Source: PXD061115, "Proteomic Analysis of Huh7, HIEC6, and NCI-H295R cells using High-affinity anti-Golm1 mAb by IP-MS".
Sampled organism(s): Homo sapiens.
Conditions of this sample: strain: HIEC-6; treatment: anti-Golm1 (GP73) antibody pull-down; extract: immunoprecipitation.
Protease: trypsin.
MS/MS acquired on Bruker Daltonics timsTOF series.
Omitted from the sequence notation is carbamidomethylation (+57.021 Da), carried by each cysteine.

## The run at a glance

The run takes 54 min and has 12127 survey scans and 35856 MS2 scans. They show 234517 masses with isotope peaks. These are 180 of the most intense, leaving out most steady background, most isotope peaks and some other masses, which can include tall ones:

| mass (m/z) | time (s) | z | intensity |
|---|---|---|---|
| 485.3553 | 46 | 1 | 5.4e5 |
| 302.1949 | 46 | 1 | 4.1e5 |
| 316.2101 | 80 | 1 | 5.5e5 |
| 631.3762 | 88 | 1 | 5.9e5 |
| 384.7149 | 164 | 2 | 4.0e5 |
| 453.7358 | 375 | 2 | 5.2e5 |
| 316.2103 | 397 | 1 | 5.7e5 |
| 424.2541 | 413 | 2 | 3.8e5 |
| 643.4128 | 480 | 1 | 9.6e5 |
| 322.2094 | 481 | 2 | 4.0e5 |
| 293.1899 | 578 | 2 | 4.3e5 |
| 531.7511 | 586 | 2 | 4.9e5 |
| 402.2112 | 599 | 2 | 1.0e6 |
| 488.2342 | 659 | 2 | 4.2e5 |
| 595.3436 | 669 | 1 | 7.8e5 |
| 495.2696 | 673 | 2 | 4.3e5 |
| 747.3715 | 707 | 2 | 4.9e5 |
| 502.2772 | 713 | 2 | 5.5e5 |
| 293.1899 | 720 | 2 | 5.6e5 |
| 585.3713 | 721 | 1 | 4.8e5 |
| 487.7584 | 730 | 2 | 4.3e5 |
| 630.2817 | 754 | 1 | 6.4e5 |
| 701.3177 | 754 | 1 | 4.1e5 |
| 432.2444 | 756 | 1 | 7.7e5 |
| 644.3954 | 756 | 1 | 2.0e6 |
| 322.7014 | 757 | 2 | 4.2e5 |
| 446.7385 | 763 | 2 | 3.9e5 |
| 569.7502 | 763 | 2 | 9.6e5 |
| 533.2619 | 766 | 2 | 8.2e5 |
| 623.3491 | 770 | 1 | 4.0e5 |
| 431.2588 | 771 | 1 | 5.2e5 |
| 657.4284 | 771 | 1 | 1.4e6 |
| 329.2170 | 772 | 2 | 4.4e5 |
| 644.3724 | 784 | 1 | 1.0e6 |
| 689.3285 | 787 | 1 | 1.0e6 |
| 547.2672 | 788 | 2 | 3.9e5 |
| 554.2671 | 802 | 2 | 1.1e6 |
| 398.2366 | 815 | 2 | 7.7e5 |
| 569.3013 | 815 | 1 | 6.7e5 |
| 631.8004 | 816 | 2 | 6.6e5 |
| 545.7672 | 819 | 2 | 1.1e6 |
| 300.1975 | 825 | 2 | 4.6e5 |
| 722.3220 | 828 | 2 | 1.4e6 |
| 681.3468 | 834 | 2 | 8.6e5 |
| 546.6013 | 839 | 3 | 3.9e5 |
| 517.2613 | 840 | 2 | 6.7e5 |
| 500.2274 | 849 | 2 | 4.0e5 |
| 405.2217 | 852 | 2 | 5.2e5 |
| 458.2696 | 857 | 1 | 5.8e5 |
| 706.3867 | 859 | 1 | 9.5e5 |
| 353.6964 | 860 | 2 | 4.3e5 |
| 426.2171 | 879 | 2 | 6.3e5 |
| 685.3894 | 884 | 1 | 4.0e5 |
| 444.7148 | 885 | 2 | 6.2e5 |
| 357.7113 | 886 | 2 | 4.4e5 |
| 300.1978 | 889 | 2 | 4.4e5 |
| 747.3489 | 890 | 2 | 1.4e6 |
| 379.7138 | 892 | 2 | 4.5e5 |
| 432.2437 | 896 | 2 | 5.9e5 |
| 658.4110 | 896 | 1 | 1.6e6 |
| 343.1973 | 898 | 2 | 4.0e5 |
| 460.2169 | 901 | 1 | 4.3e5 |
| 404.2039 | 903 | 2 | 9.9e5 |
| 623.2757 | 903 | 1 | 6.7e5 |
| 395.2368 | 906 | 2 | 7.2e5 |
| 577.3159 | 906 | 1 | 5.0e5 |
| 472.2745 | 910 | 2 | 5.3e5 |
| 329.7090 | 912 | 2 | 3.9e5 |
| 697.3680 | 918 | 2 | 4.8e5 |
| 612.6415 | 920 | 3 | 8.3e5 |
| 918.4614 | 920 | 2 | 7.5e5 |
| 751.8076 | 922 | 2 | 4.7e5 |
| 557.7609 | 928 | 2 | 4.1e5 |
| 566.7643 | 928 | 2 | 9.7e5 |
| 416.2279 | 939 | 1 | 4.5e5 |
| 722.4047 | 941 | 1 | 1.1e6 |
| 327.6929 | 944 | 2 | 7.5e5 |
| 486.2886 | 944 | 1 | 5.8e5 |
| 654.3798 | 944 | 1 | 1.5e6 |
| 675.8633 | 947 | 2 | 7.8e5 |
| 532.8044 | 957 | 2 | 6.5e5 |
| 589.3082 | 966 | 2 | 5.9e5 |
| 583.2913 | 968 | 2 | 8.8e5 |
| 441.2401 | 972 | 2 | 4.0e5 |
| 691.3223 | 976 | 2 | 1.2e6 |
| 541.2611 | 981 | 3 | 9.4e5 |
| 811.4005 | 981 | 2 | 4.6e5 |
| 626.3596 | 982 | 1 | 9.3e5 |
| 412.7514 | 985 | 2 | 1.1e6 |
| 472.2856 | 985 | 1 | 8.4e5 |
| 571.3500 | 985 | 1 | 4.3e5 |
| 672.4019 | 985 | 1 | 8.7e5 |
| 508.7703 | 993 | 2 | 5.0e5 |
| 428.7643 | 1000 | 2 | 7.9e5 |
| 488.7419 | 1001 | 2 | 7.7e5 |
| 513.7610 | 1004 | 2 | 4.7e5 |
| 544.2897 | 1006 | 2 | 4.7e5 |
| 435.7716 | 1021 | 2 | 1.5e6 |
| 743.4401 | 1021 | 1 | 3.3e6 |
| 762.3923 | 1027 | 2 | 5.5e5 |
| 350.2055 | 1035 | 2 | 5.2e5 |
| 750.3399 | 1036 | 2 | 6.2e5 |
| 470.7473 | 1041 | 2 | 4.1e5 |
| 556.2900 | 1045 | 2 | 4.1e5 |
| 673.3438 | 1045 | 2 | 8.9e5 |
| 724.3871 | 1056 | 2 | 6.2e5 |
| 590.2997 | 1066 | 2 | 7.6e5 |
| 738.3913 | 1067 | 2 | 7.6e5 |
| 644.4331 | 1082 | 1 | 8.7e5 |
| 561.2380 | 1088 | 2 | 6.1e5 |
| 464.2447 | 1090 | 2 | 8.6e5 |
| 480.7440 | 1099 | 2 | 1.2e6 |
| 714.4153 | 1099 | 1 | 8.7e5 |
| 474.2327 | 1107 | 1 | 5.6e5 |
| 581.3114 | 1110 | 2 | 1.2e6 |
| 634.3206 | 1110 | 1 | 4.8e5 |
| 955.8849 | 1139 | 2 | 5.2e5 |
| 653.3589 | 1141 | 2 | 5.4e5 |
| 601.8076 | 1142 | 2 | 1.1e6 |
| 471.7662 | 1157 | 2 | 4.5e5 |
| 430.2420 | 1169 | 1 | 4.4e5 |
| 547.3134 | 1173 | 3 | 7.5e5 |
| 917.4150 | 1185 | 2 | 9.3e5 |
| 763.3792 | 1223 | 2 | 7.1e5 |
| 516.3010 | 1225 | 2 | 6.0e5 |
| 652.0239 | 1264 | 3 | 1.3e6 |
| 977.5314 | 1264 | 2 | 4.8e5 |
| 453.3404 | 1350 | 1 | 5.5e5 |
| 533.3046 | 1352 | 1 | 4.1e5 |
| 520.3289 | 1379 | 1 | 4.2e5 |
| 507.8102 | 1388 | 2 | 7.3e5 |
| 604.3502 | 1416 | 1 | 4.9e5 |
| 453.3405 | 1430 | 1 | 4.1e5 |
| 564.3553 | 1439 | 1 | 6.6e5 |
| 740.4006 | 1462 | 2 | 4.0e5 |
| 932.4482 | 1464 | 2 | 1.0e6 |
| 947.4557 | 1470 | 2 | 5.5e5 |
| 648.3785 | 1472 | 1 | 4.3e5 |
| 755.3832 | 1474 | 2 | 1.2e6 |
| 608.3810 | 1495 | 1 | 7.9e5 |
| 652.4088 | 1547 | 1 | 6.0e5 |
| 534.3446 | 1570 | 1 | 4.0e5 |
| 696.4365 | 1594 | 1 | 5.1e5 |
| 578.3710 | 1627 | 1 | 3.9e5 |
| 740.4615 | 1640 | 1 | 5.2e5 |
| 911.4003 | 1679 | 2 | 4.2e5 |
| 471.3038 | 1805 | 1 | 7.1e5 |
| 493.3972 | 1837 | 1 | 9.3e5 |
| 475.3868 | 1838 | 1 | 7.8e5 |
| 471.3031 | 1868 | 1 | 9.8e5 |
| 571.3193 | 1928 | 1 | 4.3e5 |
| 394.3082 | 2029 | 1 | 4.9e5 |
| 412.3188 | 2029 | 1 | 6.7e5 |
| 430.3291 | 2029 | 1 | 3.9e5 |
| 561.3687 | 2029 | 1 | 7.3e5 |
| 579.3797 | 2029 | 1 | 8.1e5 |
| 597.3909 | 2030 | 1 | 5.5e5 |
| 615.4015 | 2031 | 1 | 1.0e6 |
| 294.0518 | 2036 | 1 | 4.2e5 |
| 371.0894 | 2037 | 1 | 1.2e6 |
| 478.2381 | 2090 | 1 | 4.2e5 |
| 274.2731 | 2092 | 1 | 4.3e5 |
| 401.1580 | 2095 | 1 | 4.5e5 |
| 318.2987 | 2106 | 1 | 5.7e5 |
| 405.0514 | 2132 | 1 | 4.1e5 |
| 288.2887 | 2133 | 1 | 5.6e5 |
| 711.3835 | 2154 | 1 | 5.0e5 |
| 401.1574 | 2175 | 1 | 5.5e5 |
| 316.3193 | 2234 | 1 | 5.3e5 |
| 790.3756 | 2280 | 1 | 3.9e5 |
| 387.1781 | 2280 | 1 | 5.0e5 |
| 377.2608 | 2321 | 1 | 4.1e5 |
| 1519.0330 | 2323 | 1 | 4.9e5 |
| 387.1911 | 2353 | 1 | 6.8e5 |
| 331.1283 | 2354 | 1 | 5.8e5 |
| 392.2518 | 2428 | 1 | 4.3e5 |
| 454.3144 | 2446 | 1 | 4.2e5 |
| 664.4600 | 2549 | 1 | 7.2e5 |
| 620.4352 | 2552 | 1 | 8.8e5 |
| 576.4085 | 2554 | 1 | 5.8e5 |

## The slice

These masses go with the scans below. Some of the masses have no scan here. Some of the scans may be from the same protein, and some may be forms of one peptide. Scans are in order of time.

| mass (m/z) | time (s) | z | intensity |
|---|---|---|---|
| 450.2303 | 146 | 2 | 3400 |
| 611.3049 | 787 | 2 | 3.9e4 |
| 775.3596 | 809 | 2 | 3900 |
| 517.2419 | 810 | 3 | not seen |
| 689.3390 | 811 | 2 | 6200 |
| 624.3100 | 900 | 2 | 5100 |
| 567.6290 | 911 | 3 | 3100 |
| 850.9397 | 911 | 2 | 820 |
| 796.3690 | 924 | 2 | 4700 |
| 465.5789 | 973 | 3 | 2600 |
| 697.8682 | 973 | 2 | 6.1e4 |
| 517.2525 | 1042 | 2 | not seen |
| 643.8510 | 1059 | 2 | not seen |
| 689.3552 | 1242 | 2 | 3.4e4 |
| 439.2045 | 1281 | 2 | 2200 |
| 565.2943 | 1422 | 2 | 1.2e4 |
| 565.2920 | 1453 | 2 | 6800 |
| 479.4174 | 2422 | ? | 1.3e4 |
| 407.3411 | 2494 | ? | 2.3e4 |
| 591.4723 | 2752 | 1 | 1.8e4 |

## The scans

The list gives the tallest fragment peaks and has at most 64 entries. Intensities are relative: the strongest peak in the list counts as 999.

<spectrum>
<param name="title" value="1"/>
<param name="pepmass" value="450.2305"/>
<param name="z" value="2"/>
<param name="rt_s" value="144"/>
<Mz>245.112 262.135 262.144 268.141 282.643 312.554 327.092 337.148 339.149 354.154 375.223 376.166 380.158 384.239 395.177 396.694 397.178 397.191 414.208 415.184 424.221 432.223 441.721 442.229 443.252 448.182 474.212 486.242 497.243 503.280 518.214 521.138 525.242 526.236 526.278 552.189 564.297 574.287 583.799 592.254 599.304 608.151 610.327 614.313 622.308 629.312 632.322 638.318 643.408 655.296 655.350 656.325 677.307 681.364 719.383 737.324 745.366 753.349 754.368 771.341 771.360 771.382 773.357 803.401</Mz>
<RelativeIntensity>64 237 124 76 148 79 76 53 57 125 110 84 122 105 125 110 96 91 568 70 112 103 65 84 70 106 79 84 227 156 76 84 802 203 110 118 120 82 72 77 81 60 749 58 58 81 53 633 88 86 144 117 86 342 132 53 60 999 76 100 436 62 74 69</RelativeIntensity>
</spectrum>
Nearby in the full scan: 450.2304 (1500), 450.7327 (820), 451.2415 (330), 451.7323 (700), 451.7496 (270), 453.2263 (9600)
Leading candidate: (-17.03)-QREQLDK (almost certain, 99%)
Peak annotations:
262.144 → y2
375.223 → y3
503.280 → y4
632.322 → y5
268.141 → b2
397.178 → b3
525.242 → b4
638.318 → b5
753.349 → b6
245.112 → y2-NH3
614.313 → y5-H2O
380.158 → b3-NH3
497.243 → a4
610.327 → a5
441.721 → parent-NH3(2+)
414.208 → internal-REQ

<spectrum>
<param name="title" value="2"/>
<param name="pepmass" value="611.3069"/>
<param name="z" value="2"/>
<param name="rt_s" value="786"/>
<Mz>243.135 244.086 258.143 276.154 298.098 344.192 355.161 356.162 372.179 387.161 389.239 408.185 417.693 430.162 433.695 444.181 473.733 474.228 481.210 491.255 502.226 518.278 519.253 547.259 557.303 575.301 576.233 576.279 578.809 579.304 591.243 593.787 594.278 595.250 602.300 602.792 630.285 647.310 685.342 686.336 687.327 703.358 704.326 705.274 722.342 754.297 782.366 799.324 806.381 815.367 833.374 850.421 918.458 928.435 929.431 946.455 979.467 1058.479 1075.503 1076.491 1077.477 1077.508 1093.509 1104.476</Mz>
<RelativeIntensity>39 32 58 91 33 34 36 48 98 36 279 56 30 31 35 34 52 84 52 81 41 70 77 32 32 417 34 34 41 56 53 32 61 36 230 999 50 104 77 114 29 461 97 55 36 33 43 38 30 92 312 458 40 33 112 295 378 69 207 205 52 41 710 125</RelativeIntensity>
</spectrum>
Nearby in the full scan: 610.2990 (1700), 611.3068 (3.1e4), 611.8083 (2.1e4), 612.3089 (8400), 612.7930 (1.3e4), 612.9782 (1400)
Leading candidate: KNEFQGELEK (almost certain, 99%)
Peak annotations:
276.154 → y2
389.239 → y3
518.278 → y4
575.301 → y5
703.358 → y6
850.421 → y7
979.467 → y8
1093.509 → y9
547.259 → y9(2+)
519.253 → b4
647.310 → b5
704.326 → b6
833.374 → b7
946.455 → b8
473.733 → b8(2+)
1075.503 → b9
258.143 → y2-H2O
685.342 → y6-H2O
686.336 → y6-NH3
1076.491 → y9-NH3
355.161 → b3-NH3
502.226 → b4-NH3
630.285 → b5-NH3
815.367 → b7-H2O
408.185 → b7-H2O(2+)
929.431 → b8-NH3
1058.479 → b9-NH3
344.192 → a3
491.255 → a4
918.458 → a8
602.300 → parent-H2O(2+)
602.792 → parent-NH3(2+)
243.135 → internal-EL

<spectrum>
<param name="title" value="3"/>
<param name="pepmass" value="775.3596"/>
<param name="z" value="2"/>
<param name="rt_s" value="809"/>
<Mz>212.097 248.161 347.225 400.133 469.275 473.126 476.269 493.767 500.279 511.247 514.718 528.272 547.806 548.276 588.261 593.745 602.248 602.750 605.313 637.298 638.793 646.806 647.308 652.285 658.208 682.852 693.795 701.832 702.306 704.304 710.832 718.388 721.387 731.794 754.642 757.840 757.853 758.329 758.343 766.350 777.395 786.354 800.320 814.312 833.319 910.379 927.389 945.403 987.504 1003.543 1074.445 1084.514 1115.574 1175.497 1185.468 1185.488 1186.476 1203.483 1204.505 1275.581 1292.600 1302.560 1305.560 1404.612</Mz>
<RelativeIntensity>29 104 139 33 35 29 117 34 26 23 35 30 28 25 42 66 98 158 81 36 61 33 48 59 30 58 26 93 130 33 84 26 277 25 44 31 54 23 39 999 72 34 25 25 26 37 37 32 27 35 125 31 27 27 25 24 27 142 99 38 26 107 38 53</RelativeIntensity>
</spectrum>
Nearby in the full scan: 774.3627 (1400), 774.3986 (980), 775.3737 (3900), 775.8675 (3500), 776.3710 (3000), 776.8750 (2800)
Leading candidate: EQCEERIEEVTK (almost certain, 99%)
Peak annotations:
248.161 → y2
347.225 → y3
476.269 → y4
605.313 → y5
718.388 → y6
1003.543 → y8
1292.600 → y10
646.806 → y10(2+)
710.832 → y11(2+)
945.403 → b7
1074.445 → b8
1203.483 → b9
602.248 → b9(2+)
1302.560 → b10
702.306 → b11(2+)
493.767 → y8-NH3(2+)
1115.574 → y9-NH3
1275.581 → y10-NH3
701.832 → y11-H2O(2+)
400.133 → b3-H2O
658.208 → b5-H2O
814.312 → b6-H2O
927.389 → b7-H2O
1185.488 → b9-H2O
1186.476 → b9-NH3
593.745 → b9-NH3(2+)
693.795 → b11-NH3(2+)
1175.497 → a9
766.350 → parent-H2O(2+)
528.272 → internal-EERI
647.308 → y10(2+) isotope

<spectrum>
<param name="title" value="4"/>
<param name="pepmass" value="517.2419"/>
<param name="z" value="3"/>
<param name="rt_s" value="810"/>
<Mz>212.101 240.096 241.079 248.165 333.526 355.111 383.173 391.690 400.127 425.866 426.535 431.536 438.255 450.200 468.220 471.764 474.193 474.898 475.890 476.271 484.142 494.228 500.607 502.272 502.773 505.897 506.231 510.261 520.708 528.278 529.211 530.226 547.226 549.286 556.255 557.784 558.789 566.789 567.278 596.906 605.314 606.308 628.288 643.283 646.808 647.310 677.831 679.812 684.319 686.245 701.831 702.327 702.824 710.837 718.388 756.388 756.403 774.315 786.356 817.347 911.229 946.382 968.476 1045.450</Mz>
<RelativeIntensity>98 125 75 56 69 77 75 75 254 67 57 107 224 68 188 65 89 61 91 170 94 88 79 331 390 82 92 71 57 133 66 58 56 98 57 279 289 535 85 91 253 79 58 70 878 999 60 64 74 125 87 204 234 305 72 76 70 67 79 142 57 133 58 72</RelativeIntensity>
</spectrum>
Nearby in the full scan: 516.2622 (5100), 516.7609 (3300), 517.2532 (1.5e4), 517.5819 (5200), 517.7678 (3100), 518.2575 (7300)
Same neutral mass as scan 3, in a different charge state and at about the same time. Shared peaks include scan 3's y2, y4, y5, y6, y10(2+) and y11(2+).
Leading candidate: EQCEERIEEVTK (almost certain, 99%)
Peak annotations:
248.165 → y2
476.271 → y4
605.314 → y5
718.388 → y6
502.272 → y8(2+)
566.789 → y9(2+)
646.808 → y10(2+)
710.837 → y11(2+)
557.784 → y9-H2O(2+)
701.831 → y11-H2O(2+)
702.327 → y11-NH3(2+)
240.096 → b2-H2O
241.079 → b2-NH3
400.127 → b3-H2O
529.211 → b8-NH3(2+)
643.283 → b10-NH3(2+)
528.278 → internal-EERI
502.773 → y8(2+) isotope
647.310 → y10(2+) isotope
702.824 → y11-NH3(2+) isotope

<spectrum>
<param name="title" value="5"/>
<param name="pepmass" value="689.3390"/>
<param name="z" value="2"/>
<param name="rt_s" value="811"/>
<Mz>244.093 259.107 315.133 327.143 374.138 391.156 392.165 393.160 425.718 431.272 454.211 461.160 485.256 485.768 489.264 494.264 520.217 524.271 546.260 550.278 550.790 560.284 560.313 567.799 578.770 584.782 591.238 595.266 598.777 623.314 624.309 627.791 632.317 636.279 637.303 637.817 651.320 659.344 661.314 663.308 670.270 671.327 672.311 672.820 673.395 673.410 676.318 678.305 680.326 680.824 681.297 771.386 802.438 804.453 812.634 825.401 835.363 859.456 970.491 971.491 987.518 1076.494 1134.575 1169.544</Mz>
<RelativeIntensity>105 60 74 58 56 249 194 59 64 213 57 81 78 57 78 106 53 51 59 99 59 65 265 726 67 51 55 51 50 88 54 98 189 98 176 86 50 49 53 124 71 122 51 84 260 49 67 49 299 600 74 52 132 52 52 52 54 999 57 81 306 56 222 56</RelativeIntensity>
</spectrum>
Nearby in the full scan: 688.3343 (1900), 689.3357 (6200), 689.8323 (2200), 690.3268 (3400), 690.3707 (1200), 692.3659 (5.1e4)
Leading candidate: NEFQGELEKQR (almost certain, 99%)
Peak annotations:
431.272 → y3
560.313 → y4
673.395 → y5
802.438 → y6
859.456 → y7
987.518 → y8
494.264 → y8(2+)
1134.575 → y9
567.799 → y9(2+)
632.317 → y10(2+)
244.093 → b2
391.156 → b3
970.491 → y8-NH3
485.256 → y8-H2O(2+)
623.314 → y10-H2O(2+)
374.138 → b3-NH3
680.326 → parent-H2O(2+)
680.824 → parent-NH3(2+)

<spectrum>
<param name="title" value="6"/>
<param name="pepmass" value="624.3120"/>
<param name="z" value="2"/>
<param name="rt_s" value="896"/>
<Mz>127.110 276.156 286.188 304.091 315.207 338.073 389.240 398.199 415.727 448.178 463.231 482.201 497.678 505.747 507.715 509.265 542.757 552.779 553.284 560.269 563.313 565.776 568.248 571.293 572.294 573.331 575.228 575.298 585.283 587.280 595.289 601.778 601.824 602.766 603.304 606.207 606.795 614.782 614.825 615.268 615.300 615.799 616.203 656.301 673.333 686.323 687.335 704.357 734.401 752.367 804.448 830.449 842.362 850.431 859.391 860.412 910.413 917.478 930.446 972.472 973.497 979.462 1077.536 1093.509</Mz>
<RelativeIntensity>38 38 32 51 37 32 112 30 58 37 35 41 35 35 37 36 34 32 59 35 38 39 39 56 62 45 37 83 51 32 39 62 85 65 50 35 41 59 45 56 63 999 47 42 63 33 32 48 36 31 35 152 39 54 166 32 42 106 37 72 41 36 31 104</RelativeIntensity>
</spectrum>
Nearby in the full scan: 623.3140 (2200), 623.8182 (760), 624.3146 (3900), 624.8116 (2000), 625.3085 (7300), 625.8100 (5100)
Relative to scan 2, the neutral mass is about 26.01 Da heavier. The peaks in common include scan 2's y2, y3, y5, y7, y8 and y9. Moved by the same mass: scan 2's b5 to 673.333, b7 to 859.391, b8 to 972.472.
Leading candidate: (+26.02)-KNEFQGELEK (highly likely, 90%)
Peak annotations:
276.156 → y2
389.240 → y3
575.298 → y5
850.431 → y7
979.462 → y8
1093.509 → y9
398.199 → b3
673.333 → b5
859.391 → b7
972.472 → b8
686.323 → y6-NH3
656.301 → b5-NH3
842.362 → b7-NH3
542.757 → b9-NH3(2+)
615.300 → parent-H2O(2+)
615.799 → parent-NH3(2+)

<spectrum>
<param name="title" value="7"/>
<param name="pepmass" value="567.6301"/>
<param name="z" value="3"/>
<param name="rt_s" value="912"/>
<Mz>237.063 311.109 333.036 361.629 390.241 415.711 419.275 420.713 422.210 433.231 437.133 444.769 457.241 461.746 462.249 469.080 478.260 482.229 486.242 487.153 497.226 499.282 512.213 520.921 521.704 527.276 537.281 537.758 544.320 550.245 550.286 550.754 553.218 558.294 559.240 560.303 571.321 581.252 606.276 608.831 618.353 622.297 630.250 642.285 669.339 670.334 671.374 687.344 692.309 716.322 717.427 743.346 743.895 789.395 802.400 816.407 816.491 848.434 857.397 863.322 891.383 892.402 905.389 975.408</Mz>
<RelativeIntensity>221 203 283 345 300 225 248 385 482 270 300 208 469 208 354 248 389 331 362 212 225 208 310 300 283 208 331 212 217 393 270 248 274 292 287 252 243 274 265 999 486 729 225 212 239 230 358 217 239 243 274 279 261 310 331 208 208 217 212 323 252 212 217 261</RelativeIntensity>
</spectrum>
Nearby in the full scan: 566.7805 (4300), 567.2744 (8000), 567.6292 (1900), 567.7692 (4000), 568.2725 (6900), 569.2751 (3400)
Leading candidate: SQTPAPSSEVVLDSKR (highly likely, 90%)
Peak annotations:
390.241 → y3
618.353 → y5
717.427 → y6
816.491 → y7
560.303 → y10(2+)
608.831 → y11(2+)
462.249 → y13(3+)

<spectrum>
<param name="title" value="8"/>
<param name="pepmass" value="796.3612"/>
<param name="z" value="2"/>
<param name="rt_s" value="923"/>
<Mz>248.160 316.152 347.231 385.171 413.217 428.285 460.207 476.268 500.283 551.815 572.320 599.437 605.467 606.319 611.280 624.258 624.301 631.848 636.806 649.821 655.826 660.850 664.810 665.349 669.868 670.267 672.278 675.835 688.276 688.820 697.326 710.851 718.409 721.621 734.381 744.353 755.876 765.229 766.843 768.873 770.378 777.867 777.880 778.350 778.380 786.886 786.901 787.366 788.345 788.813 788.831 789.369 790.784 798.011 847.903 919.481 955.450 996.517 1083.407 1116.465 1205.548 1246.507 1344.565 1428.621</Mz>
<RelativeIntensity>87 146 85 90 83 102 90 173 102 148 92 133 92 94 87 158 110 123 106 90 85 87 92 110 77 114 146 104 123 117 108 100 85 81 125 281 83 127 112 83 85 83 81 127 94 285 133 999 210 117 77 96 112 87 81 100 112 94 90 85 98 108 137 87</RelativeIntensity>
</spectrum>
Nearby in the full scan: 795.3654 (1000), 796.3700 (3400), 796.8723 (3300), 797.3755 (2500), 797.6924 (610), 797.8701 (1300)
Leading candidate: (+42.01)-EQCEERIEEVTK (about even, 40%)
Peak annotations:
248.160 → y2
347.231 → y3
476.268 → y4
718.409 → y6
710.851 → y11(2+)
1116.465 → b8
1344.565 → b10
1428.621 → b11-NH3
787.366 → parent-H2O(2+)

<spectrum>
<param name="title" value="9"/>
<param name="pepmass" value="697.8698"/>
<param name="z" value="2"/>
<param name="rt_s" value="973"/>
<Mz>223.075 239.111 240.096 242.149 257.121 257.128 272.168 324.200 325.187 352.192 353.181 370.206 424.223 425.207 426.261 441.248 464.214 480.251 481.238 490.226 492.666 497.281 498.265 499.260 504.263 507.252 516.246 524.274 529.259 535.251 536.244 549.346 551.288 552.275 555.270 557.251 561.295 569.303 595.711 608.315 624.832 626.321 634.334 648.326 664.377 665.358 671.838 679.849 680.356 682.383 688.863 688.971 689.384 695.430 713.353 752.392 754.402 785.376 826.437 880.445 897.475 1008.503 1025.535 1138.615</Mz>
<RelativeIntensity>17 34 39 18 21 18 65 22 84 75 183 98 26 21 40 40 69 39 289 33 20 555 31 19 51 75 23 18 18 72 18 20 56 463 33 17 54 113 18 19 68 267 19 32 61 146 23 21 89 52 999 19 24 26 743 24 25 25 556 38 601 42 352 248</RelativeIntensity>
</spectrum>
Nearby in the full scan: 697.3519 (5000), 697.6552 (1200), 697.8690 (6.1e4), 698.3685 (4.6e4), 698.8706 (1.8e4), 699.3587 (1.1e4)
Leading candidate: QQLQALSEPQPR (almost certain, 99%)
Peak annotations:
272.168 → y2
497.281 → y4
626.321 → y5
713.353 → y6
826.437 → y7
897.475 → y8
1025.535 → y9
1138.615 → y10
257.121 → b2
370.206 → b3
498.265 → b4
569.303 → b5
682.383 → b6
608.315 → y5-H2O
1008.503 → y9-NH3
504.263 → y9-H2O(2+)
561.295 → y10-NH3(2+)
624.832 → y11-H2O(2+)
239.111 → b2-H2O
240.096 → b2-NH3
352.192 → b3-H2O
353.181 → b3-NH3
480.251 → b4-H2O
481.238 → b4-NH3
551.288 → b5-H2O
552.275 → b5-NH3
664.377 → b6-H2O
665.358 → b6-NH3
752.392 → b7-NH3
880.445 → b8-H2O
688.863 → parent-H2O(2+)
242.149 → internal-QL

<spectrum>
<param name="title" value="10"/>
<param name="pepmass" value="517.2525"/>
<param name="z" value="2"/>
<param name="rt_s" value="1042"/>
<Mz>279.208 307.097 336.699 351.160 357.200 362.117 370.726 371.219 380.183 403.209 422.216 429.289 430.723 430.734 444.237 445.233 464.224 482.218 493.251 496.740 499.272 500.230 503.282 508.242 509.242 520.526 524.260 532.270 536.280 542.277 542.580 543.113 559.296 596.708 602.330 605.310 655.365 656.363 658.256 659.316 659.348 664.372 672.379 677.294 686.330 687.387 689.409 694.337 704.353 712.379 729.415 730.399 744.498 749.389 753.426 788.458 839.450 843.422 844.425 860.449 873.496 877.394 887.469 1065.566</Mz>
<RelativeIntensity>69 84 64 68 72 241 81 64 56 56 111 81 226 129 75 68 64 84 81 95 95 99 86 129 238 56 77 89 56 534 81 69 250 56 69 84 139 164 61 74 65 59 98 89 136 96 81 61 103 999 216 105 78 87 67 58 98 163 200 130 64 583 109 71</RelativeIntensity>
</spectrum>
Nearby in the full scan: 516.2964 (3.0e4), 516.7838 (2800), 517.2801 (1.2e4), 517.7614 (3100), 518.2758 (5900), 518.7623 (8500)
Leading candidate: (+42.01)-MMGLGNGRR (almost certain, 98%)
Peak annotations:
559.296 → y5
672.379 → y6
336.699 → y6(2+)
729.415 → y7
860.449 → y8
430.734 → y8(2+)
362.117 → b3
371.219 → y3-NH3
542.277 → y5-NH3
655.365 → y6-NH3
712.379 → y7-NH3
843.422 → y8-NH3
422.216 → y8-NH3(2+)
508.242 → parent-H2O(2+)

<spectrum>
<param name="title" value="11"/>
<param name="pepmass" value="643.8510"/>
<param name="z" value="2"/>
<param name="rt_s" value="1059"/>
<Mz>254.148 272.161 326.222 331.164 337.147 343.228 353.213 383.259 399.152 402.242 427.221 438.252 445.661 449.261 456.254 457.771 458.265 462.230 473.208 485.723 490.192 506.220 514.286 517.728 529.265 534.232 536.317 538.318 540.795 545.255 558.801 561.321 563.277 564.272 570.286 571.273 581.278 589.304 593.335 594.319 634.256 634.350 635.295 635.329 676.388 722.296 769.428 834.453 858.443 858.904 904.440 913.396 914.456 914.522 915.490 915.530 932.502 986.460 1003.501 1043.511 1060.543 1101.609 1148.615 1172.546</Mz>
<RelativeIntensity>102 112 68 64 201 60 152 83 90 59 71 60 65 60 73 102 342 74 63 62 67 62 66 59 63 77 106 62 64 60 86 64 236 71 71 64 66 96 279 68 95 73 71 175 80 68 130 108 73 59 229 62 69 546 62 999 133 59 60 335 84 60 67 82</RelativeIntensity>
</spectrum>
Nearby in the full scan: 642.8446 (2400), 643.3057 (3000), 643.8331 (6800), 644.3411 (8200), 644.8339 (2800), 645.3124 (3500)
Leading candidate: AVLVNNITTGER (highly likely, 90%)
Peak annotations:
462.230 → y4
563.277 → y5
904.440 → y8
1003.501 → y9
558.801 → y10(2+)
383.259 → b4
545.255 → y5-H2O
593.335 → b6-H2O
594.319 → b6-NH3
635.329 → parent-NH3(2+)

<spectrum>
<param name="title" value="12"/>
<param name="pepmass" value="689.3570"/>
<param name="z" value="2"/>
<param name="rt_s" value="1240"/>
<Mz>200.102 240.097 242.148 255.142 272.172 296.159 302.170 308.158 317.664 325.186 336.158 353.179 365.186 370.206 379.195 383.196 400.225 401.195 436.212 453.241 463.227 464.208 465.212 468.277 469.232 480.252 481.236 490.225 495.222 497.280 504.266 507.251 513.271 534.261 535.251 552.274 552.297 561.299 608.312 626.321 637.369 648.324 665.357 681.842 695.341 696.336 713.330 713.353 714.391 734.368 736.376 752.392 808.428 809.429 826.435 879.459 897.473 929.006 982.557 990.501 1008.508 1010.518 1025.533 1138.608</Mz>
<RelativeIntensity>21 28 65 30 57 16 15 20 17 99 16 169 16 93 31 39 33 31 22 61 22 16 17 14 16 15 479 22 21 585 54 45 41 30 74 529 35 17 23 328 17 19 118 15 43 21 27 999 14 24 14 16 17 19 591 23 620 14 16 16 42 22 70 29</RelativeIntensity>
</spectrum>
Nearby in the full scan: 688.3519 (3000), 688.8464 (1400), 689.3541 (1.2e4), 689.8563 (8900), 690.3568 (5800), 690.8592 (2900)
Relative to scan 9, the neutral mass is about 17.03 Da lighter. Recurring here: that scan's y2, y4, y5, y6, y7, y8, y9 and y10. Moved by the same mass: that scan's b2 to 240.097, b3 to 353.179, b4 to 481.236, b5 to 552.274, b6 to 665.357.
Leading candidate: (-17.03)-QQLQALSEPQPR (almost certain, 99%)
Peak annotations:
272.172 → y2
400.225 → y3
497.280 → y4
626.321 → y5
713.353 → y6
826.435 → y7
897.473 → y8
1025.533 → y9
513.271 → y9(2+)
1138.608 → y10
240.097 → b2
353.179 → b3
481.236 → b4
552.274 → b5
665.357 → b6
752.392 → b7
255.142 → y2-NH3
480.252 → y4-NH3
608.312 → y5-H2O
695.341 → y6-H2O
808.428 → y7-H2O
879.459 → y8-H2O
1008.508 → y9-NH3
504.266 → y9-H2O(2+)
561.299 → y10-NH3(2+)
463.227 → b4-H2O
464.208 → b4-NH3
534.261 → b5-H2O
535.251 → b5-NH3
325.186 → a3
453.241 → a4
200.102 → internal-QA
242.148 → internal-QL
370.206 → internal-QLQ

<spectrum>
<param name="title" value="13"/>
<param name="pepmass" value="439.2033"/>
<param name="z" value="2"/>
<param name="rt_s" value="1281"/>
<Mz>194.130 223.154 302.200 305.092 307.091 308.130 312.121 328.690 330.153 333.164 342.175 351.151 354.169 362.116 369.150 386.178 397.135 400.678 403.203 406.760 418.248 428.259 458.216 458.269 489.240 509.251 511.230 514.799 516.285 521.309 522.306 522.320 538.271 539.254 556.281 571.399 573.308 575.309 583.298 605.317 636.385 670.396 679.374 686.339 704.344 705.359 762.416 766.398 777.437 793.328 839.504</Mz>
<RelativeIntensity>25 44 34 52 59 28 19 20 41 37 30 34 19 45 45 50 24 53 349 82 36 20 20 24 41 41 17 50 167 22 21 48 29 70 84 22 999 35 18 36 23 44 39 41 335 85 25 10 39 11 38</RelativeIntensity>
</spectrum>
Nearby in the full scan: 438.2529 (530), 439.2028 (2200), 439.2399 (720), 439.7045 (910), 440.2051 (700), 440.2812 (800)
Relative to scan 10, this peptide measures about 156.10 Da lighter. Recurring here: that scan's b3. Moved by the same mass: scan 10's y5 to 403.203 (y4 here), y6 to 516.285 (y5 here), y7 to 573.308 (y6 here), y8 to 704.344 (y7 here).
Leading candidate: (+42.01)-MMGLGNGR (almost certain, 99%)
Peak annotations:
403.203 → y4
516.285 → y5
573.308 → y6
704.344 → y7
305.092 → b2
362.116 → b3
386.178 → y4-NH3
556.281 → y6-NH3
342.175 → internal-GLGN

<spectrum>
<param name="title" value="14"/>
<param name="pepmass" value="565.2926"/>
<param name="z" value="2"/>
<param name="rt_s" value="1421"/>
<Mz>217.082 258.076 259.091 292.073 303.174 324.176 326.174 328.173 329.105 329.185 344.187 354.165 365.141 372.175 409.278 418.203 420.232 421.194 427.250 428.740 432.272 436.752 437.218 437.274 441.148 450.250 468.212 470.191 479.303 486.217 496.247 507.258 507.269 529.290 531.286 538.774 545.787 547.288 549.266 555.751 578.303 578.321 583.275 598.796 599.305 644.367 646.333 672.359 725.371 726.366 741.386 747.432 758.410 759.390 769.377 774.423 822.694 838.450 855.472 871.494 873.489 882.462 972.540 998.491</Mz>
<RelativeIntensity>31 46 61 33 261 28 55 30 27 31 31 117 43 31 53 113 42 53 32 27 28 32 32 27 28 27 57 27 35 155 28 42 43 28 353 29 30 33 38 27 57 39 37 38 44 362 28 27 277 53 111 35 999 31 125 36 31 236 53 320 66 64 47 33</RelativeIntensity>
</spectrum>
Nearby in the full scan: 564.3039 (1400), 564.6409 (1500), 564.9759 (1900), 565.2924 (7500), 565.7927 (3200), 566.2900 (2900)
Leading candidate: (+42.01)-DTINLLDQR (more likely than not, 80%)
Peak annotations:
303.174 → y2
418.203 → y3
531.286 → y4
644.367 → y5
758.410 → y6
871.494 → y7
972.540 → y8
259.091 → b2
372.175 → b3
486.217 → b4
599.305 → b5
741.386 → y6-NH3
427.250 → y7-H2O(2+)
354.165 → b3-H2O
468.212 → b4-H2O

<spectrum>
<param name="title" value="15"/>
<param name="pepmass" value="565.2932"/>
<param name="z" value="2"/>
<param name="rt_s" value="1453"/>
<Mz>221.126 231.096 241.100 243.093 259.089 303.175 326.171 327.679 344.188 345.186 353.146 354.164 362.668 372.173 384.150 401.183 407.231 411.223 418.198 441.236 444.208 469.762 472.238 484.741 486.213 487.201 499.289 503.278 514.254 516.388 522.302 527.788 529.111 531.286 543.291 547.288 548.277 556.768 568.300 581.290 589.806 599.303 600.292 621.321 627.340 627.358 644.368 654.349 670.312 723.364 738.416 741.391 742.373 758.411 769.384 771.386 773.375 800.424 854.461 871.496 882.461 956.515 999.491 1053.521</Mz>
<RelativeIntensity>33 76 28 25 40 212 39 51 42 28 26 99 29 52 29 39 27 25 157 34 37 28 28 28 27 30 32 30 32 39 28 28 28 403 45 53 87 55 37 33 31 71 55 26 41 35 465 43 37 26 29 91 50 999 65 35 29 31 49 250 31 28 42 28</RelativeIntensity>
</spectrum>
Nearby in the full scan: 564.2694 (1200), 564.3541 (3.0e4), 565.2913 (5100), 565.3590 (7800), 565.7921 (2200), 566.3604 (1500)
Leading candidate: (+42.01)-DTINLLDQR (more likely than not, 80%)
Peak annotations:
303.175 → y2
418.198 → y3
531.286 → y4
644.368 → y5
758.411 → y6
871.496 → y7
259.089 → b2
372.173 → b3
486.213 → b4
599.303 → b5
401.183 → y3-NH3
514.254 → y4-NH3
627.340 → y5-NH3
741.391 → y6-NH3
854.461 → y7-NH3
354.164 → b3-H2O
581.290 → b5-H2O
231.096 → a2
344.188 → a3
556.768 → parent-NH3(2+)

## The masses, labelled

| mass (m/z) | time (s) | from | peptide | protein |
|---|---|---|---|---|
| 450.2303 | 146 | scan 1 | (-17.03)-QREQLDK | GOLM1 |
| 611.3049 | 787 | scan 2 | KNEFQGELEK | GOLM1 |
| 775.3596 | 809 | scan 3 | EQCEERIEEVTK | GOLM1 |
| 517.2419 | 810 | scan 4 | EQCEERIEEVTK | GOLM1 |
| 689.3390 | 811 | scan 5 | NEFQGELEKQR | GOLM1 |
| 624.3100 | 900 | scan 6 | (+26.02)-KNEFQGELEK | GOLM1 |
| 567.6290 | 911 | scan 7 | SQTPAPSSEVVLDSKR | GOLM1 |
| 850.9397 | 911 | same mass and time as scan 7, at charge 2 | SQTPAPSSEVVLDSKR | GOLM1 |
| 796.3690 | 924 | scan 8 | (+42.01)-EQCEERIEEVTK (only a guess) | GOLM1, if the peptide is right |
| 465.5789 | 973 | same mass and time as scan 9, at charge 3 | QQLQALSEPQPR | GOLM1 |
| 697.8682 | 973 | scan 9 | QQLQALSEPQPR | GOLM1 |
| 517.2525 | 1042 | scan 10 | (+42.01)-MMGLGNGRR | GOLM1 |
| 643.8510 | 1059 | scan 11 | AVLVNNITTGER | GOLM1 |
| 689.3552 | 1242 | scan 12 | (-17.03)-QQLQALSEPQPR | GOLM1 |
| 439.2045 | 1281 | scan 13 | (+42.01)-MMGLGNGR | GOLM1 |
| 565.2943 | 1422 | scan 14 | (+42.01)-DTINLLDQR (uncertain) | GOLM1, if the peptide is right |
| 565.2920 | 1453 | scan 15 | (+42.01)-DTINLLDQR (uncertain) | GOLM1, if the peptide is right |
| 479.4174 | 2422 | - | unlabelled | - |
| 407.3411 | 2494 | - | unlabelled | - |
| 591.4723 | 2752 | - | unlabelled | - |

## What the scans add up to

- Scans 1, 2, 3, 4, 5, 6, 7, 9, 10, 11, 12 and 13: 9 peptides of Golgi membrane protein 1 (GOLM1, Q8NBJ4). These scans cover residues 1-9, 67-83, 104-115, 168-179, 198-209 and 233-248 of its 401 residues. Scans 8, 14 and 15 may belong here too.